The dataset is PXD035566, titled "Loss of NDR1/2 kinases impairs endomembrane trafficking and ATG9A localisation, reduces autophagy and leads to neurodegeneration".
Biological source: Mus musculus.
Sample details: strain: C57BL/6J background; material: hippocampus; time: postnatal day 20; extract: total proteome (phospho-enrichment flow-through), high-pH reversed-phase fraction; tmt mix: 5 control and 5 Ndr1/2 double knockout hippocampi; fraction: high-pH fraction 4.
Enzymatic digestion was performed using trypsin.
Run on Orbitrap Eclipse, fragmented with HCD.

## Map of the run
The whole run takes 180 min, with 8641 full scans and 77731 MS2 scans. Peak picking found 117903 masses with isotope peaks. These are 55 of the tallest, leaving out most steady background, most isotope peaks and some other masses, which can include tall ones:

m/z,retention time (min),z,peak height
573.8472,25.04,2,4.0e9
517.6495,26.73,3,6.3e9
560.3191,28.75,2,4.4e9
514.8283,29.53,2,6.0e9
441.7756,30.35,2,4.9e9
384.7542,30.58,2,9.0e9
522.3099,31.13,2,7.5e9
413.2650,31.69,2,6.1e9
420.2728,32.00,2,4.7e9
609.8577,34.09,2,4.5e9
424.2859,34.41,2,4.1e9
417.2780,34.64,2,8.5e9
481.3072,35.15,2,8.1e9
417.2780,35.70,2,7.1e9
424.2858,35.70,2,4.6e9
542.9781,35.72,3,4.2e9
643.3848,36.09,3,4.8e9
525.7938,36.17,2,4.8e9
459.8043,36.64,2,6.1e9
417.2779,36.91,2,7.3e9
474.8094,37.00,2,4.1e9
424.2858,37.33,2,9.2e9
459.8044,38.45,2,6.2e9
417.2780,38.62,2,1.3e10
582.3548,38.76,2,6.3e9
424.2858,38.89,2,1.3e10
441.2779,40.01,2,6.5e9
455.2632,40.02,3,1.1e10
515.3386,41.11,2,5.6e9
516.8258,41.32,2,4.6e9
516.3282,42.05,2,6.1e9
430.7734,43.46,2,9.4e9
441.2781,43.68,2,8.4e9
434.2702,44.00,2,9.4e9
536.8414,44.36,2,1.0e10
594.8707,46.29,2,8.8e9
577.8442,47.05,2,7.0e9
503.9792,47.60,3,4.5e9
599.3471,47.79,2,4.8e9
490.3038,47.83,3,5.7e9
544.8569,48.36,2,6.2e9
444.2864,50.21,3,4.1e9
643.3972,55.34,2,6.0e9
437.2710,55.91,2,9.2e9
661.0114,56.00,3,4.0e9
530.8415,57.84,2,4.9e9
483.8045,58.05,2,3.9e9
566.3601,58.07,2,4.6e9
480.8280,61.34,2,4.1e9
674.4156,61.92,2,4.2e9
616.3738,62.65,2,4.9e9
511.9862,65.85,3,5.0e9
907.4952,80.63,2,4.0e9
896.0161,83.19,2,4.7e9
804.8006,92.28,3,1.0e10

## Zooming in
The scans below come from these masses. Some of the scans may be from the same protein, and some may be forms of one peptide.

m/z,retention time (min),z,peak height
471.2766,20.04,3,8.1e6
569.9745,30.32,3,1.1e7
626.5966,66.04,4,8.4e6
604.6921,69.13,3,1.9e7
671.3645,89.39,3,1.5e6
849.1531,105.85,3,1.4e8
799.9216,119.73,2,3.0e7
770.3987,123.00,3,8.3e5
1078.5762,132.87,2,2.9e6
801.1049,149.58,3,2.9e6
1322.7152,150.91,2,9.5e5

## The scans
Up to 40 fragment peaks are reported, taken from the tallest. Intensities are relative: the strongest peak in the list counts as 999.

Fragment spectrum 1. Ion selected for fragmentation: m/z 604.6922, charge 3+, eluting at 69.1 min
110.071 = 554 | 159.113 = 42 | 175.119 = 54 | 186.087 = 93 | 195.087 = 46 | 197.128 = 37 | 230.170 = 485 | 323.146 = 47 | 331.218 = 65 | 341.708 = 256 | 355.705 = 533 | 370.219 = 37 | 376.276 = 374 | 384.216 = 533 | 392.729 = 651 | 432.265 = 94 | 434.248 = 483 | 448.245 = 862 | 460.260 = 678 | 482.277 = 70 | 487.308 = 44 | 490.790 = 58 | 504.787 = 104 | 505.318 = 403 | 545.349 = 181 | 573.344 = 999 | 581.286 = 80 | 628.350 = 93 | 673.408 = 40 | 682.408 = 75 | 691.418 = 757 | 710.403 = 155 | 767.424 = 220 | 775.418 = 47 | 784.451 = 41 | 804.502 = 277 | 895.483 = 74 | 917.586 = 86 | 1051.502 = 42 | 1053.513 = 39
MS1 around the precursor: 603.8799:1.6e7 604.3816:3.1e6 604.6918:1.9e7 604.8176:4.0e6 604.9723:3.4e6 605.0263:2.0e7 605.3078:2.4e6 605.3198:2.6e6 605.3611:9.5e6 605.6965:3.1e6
Peak assignments:
b3 573.344
b6²⁺ 448.245
y4 691.418
b2 460.260
Imm-H 110.071
b4²⁺ 355.705
b5²⁺ 384.216
whole tag 230.170
y2 505.318
y1 376.276
y5 804.502
b5 767.424
a3 545.349
b4 710.403
b7²⁺ 504.787
a2 432.265
internal GQ 186.087
y6 917.586
a4 682.408
b6 895.483
b1 331.218
internal HGQ 323.146
internal HG 195.087
y2-H2O 487.308
y4-H2O 673.408
Possible identities:
1) [TMT6plex]-TELHGQLISVEK[TMT6plex] (confidence 0.99)

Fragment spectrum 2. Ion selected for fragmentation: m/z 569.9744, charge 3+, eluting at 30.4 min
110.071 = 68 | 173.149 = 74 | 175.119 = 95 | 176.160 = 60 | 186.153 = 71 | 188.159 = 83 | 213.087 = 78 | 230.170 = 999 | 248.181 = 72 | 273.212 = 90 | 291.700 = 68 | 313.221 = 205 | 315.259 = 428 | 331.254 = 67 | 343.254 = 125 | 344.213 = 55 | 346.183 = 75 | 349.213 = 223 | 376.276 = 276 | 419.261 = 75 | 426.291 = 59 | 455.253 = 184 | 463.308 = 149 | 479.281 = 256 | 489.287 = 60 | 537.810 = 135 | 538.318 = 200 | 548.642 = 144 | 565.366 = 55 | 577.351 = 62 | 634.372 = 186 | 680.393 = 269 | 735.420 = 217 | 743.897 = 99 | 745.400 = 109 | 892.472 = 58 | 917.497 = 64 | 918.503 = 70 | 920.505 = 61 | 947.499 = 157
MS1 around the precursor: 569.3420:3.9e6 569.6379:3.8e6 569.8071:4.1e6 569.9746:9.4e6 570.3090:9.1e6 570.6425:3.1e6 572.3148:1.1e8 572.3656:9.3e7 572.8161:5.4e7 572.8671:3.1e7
Peak assignments:
whole tag 230.170
a1 315.259
y1 376.276
y5 735.420
y4 634.372
y7 947.499
y2 463.308
p-CH4SO³⁺ 548.642
b1 343.254
y3 577.351
b2-CH4SO 426.291
Possible identities:
1) [TMT6plex]-IM[Oxidation]RDPDTGNSK[TMT6plex] (confidence 0.99)

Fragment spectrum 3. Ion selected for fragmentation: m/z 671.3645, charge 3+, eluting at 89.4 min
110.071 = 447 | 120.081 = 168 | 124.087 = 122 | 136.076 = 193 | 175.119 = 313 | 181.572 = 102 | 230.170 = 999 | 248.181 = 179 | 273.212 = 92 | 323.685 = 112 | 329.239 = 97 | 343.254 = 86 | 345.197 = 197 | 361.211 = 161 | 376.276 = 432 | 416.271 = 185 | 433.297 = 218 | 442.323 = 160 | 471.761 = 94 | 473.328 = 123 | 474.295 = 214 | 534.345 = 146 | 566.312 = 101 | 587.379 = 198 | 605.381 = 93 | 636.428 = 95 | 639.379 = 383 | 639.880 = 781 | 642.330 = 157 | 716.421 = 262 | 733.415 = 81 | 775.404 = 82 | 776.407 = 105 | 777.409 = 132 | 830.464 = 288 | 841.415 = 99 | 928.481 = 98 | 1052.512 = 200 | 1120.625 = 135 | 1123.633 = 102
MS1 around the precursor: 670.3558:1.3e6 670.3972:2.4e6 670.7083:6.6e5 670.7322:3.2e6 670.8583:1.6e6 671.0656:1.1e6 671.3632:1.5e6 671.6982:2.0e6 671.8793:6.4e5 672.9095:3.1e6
Peak assignments:
whole tag 230.170
y1 175.119
b5 830.464
b4 716.421
b2 474.295
y9-NH3 1052.512
b3 587.379
b1 361.211
y5²⁺ 323.685
y7-NH3 841.415
Possible identities:
1) [TMT6plex]-MILENIPNPDREVSR (confidence 0.99)

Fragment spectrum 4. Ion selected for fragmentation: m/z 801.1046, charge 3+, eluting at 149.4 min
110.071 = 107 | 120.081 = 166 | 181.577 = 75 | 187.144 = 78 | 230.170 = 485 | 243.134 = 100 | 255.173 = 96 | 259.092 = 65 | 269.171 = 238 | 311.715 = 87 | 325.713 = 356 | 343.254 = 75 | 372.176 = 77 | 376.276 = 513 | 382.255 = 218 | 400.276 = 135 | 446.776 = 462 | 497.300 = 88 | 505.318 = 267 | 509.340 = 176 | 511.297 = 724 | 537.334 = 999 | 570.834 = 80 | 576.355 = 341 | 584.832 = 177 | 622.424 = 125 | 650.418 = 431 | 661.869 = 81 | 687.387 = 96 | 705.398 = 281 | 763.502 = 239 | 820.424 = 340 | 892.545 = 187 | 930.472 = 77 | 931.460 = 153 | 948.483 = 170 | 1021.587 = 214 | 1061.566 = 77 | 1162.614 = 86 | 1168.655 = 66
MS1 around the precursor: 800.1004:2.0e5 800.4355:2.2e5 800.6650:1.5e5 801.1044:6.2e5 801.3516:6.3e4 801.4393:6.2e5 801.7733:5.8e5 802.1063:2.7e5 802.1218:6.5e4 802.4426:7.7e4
Peak assignments:
b3 537.334
b7²⁺ 511.297
y1 376.276
whole tag 230.170
b6²⁺ 446.776
b4 650.418
b4²⁺ 325.713
y3 576.355
y5 820.424
y4 705.398
y2 505.318
b5 763.502
b3²⁺ 269.171
b5²⁺ 382.255
b7 1021.587
b6 892.545
b8²⁺ 584.832
a3 509.340
y6 948.483
Imm-F 120.081
y6-NH3 931.460
b2 400.276
a4 622.424
Imm-H 110.071
internal LE 243.134
y4-H2O 687.387
y8 1162.614
b10-H2O²⁺ 661.869
y7 1061.566
y6-H2O 930.472
internal LEE 372.176
b1 343.254
b8 1168.655
internal EE 259.092
Possible identities:
1) [TMT6plex]-LGHILEEFATLQDEAEK[TMT6plex] (confidence 0.99)

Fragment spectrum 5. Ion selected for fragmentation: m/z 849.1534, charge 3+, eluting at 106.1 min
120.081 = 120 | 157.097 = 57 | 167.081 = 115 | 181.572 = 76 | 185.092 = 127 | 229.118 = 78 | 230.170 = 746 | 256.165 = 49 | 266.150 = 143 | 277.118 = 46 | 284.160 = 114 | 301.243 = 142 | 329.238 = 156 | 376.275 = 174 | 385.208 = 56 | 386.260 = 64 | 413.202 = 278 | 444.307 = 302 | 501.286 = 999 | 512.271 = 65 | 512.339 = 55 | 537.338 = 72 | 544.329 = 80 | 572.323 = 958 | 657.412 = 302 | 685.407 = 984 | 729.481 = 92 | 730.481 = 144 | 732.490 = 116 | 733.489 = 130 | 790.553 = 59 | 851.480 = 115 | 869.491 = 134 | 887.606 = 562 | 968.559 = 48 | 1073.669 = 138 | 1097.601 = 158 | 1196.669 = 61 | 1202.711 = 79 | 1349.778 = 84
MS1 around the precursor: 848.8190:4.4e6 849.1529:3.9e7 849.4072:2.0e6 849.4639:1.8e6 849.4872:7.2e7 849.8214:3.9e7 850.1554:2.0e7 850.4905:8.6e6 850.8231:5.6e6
Peak assignments:
b3 501.286
b5 685.407
b4 572.323
whole tag 230.170
y4 887.606
y4²⁺ 444.307
a5 657.412
internal PSVE 413.202
y1 376.275
b9 1097.601
b1 329.238
internal PSV-H2O 266.150
a1 301.243
y6 1073.669
b7 869.491
internal PS 185.092
Imm-F 120.081
b7-H2O 851.480
internal PS-H2O 167.081
internal PSV 284.160
y8 1349.778
a4 544.329
y7 1202.711
internal VE 229.118
y6²⁺ 537.338
internal PSVEV 512.271
b2 386.260
b10 1196.669
y3 790.553
internal PS-CO 157.097
internal PGK[TMT6plex] 512.339
b8 968.559
internal FE 277.118
Possible identities:
1) [TMT6plex]-VGDAIPSVEVFEGEPGK[TMT6plex]K[TMT6plex] (confidence 0.99)

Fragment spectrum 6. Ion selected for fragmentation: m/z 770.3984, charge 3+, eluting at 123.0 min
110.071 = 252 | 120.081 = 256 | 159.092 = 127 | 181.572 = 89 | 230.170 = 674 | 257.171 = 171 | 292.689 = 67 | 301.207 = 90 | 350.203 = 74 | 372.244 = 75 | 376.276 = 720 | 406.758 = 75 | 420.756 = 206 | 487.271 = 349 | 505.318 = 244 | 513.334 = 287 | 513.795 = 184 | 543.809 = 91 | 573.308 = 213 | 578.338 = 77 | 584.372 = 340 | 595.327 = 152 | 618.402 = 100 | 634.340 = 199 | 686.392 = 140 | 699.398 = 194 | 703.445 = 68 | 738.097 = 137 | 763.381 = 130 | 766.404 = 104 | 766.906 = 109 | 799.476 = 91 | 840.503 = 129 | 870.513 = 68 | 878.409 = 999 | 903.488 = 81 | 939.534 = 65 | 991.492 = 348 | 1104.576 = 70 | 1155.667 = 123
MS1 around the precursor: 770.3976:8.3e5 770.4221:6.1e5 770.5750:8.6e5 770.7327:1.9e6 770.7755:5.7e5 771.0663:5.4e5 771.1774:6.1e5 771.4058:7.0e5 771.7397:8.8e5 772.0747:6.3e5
Peak assignments:
b6 878.409
y1 376.276
whole tag 230.170
b3 487.271
b7 991.492
y3 584.372
y2 513.334
Imm-F 120.081
Imm-H 110.071
b4 634.340
y4 699.398
y2²⁺ 257.171
b5 763.381
b1 301.207
y6 903.488
b2 372.244
y4²⁺ 350.203
b8 1104.576
y3²⁺ 292.689
Possible identities:
1) [TMT6plex]-AADFEDLLSSQGFN[Deamidated]AHK[TMT6plex] (confidence 0.99)

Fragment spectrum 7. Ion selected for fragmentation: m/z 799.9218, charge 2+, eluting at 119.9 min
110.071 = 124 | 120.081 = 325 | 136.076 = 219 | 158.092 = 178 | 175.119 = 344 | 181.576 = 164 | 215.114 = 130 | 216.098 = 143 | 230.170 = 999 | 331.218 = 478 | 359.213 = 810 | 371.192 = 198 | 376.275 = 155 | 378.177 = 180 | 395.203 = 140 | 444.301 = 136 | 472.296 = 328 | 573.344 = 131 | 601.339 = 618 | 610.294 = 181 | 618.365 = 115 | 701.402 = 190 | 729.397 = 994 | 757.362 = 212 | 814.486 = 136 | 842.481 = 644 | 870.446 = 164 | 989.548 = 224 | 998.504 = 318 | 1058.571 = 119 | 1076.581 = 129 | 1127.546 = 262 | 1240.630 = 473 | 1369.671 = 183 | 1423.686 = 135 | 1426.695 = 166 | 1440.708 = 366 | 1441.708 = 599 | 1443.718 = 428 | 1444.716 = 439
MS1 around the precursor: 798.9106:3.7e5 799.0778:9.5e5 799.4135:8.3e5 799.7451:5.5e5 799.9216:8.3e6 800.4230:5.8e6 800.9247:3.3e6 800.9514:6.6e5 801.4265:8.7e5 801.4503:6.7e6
Peak assignments:
whole tag 230.170
b4 729.397
b1 359.213
b5 842.481
b3 601.339
a1 331.218
y10 1240.630
y1 175.119
b2 472.296
Imm-F 120.081
y8 998.504
y9 1127.546
b6 989.548
Imm-Y 136.076
y6 757.362
internal LEQ 371.192
a4 701.402
y5 610.294
y3-NH3 378.177
y1-NH3 158.092
y7 870.446
internal SQ 216.098
y3 395.203
a2 444.301
a5 814.486
a3 573.344
y2-NH3 215.114
b7 1076.581
b7-H2O 1058.571
Possible identities:
1) [TMT6plex]-ELEQLFSQYGR (confidence 0.99)

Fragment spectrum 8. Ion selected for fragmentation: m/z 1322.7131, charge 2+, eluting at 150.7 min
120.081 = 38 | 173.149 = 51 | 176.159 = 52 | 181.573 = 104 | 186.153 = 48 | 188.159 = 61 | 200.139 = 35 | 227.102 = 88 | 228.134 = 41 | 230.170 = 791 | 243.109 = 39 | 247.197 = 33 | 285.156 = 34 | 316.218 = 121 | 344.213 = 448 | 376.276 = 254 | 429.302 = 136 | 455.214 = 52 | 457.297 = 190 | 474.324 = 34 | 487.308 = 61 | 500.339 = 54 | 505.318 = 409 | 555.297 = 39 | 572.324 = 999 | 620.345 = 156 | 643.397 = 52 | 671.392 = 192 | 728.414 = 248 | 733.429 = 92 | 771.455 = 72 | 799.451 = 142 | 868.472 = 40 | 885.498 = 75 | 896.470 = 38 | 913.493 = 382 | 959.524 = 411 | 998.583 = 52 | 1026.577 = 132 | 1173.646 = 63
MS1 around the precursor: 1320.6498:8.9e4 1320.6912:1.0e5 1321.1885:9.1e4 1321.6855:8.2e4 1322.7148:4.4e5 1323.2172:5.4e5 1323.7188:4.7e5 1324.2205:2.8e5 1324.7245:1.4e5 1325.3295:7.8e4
Peak assignments:
b3 572.324
whole tag 230.170
b1 344.213
y6 959.524
y2 505.318
b7 913.493
y1 376.276
b5 728.414
b4 671.392
b2 457.297
y3 620.345
b6 799.451
a2 429.302
b8 1026.577
a1 316.218
y4 733.429
internal PE 227.102
a7 885.498
a6 771.455
b9 1173.646
y2-H2O 487.308
a8 998.583
a4 643.397
internal LDPE 455.214
internal NI 228.134
internal GAN 243.109
b3-NH3 555.297
b7-NH3 896.470
Imm-F 120.081
internal NI-CO 200.139
internal IGN 285.156
Possible identities:
1) [TMT6plex]-NLDVGANIFIGNLDPEIDEK[TMT6plex] (confidence 0.99)

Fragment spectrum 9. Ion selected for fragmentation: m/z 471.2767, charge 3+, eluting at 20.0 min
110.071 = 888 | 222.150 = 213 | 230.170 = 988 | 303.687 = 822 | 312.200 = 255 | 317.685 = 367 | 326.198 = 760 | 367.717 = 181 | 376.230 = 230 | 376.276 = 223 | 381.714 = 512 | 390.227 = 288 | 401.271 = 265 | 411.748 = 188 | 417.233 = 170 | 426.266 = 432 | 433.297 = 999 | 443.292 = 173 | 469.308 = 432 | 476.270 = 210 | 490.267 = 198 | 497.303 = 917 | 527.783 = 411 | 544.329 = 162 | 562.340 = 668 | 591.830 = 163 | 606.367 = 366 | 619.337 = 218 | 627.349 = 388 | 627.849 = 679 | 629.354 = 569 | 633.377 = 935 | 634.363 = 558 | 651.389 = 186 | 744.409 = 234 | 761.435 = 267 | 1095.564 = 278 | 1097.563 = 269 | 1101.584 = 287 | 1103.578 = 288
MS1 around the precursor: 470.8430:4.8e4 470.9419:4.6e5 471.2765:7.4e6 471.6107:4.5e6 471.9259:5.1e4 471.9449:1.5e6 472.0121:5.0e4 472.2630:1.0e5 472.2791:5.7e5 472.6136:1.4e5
Peak assignments:
y2 433.297
whole tag 230.170
y4 633.377
b3-NH3 497.303
Imm-H 110.071
b4²⁺ 326.198
y3 562.340
b4-NH3 634.363
b5-NH3²⁺ 381.714
b2-NH3 426.266
b4-NH3²⁺ 317.685
b5²⁺ 390.227
y5 761.435
y5-NH3 744.409
y1 376.276
b2²⁺ 222.150
b7²⁺ 490.267
b4 651.389
b2 443.292
b6-NH3²⁺ 417.233
y3-H2O 544.329
Possible identities:
1) [TMT6plex]-GRAHQAEGK[TMT6plex] (confidence 0.99)

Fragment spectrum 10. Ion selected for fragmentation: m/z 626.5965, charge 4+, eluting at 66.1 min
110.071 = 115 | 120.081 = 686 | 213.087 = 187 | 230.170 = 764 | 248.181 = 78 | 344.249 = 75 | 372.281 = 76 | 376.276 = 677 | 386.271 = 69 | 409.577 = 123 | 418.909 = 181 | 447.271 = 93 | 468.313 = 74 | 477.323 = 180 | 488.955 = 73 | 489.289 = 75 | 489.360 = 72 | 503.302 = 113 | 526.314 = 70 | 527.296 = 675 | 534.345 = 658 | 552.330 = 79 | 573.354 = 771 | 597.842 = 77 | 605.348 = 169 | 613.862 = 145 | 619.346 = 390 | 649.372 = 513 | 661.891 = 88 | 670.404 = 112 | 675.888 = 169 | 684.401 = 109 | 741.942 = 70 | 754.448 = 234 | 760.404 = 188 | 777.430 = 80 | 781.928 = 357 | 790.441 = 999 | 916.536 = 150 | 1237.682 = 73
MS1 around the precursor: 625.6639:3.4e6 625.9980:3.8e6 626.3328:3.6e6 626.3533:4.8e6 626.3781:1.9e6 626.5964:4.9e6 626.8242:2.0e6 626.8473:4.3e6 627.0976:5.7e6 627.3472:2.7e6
Peak assignments:
b12²⁺ 790.441
whole tag 230.170
Imm-F 120.081
y1 376.276
b12³⁺ 527.296
y3 534.345
y4 649.372
b9-NH3²⁺ 619.346
b12-NH3²⁺ 781.928
y5-NH3 760.404
internal PD 213.087
b9³⁺ 418.909
y2 477.323
b10-NH3²⁺ 675.888
b10²⁺ 684.401
y5 777.430
b11³⁺ iso1 489.289
b2-NH3 468.313
b11³⁺ 488.955
b9-NH3 1237.682
b7-NH3²⁺ 526.314
b1 386.271
Possible identities:
1) [TMT6plex]-RVIQEGRGELPDFQDGTK[TMT6plex] (confidence 0.99)

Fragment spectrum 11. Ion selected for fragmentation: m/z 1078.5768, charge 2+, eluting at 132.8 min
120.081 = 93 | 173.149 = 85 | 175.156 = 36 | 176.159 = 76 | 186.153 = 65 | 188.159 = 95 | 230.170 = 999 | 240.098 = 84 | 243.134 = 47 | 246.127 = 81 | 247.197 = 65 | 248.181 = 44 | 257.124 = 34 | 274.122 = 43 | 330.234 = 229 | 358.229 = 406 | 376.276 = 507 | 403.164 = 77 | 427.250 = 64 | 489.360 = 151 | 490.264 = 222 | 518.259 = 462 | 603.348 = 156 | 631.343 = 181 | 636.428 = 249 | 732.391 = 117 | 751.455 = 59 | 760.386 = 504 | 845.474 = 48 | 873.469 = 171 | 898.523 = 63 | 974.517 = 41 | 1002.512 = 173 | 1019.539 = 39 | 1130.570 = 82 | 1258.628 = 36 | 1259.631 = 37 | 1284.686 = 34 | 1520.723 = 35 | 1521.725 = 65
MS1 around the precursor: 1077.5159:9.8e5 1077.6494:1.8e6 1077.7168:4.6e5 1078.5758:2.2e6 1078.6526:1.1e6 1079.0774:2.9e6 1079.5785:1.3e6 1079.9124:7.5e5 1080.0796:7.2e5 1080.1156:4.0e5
Peak assignments:
whole tag 230.170
y1 376.276
b4 760.386
b2 518.259
b1 358.229
y3 636.428
a1 330.234
a2 490.264
b3 631.343
b6 1002.512
b5 873.469
a3 603.348
y2 489.360
a4 732.391
Imm-F 120.081
b7 1130.570
internal C[Carbamidomethyl]I-CO 246.127
internal C[Carbamidomethyl]IE 403.164
y5 898.523
y4 751.455
a5 845.474
internal IE 243.134
internal C[Carbamidomethyl]I 274.122
a6 974.517
b8 iso1 1259.631
b8 1258.628
b10 1520.723
internal QQ 257.124
Possible identities:
1) [TMT6plex]-QC[Carbamidomethyl]IELEQQFDFLK[TMT6plex] (confidence 0.99)

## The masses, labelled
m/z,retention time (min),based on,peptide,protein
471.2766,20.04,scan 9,[TMT6plex]-GRAHQAEGK[TMT6plex],Prdx5
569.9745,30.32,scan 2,[TMT6plex]-IM[Oxidation]RDPDTGNSK[TMT6plex],Sf3b4
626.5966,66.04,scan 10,[TMT6plex]-RVIQEGRGELPDFQDGTK[TMT6plex],Aip
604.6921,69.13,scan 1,[TMT6plex]-TELHGQLISVEK[TMT6plex],Sltm
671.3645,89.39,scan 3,[TMT6plex]-MILENIPNPDREVSR,Naa35
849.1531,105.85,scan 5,[TMT6plex]-VGDAIPSVEVFEGEPGK[TMT6plex]K[TMT6plex],Prdx5
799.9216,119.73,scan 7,[TMT6plex]-ELEQLFSQYGR,Elavl4 (or a close relative)
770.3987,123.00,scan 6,[TMT6plex]-AADFEDLLSSQGFN[Deamidated]AHK[TMT6plex],Dnajc6
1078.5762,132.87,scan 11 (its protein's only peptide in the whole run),[TMT6plex]-QC[Carbamidomethyl]IELEQQFDFLK[TMT6plex],Drap1 (rests on one peptide)
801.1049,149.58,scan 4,[TMT6plex]-LGHILEEFATLQDEAEK[TMT6plex],Naa35
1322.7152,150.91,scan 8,[TMT6plex]-NLDVGANIFIGNLDPEIDEK[TMT6plex],Sf3b4

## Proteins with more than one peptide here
- Scans 2 and 8: 2 peptides of Splicing factor 3B subunit 4 (Sf3b4, Q8QZY9). These scans cover residues 95-114 and 132-142 of its 424 residues.
- Scans 3 and 4: 2 peptides of N-alpha-acetyltransferase 35, NatC auxiliary subunit (Naa35, Q6PHQ8). These scans cover residues 450-466 and 668-682 of its 725 residues.
- Scans 5 and 9: 2 peptides of Peroxiredoxin-5, mitochondrial (Prdx5, P99029). These scans cover residues 54-71 and 134-142 of its 210 residues.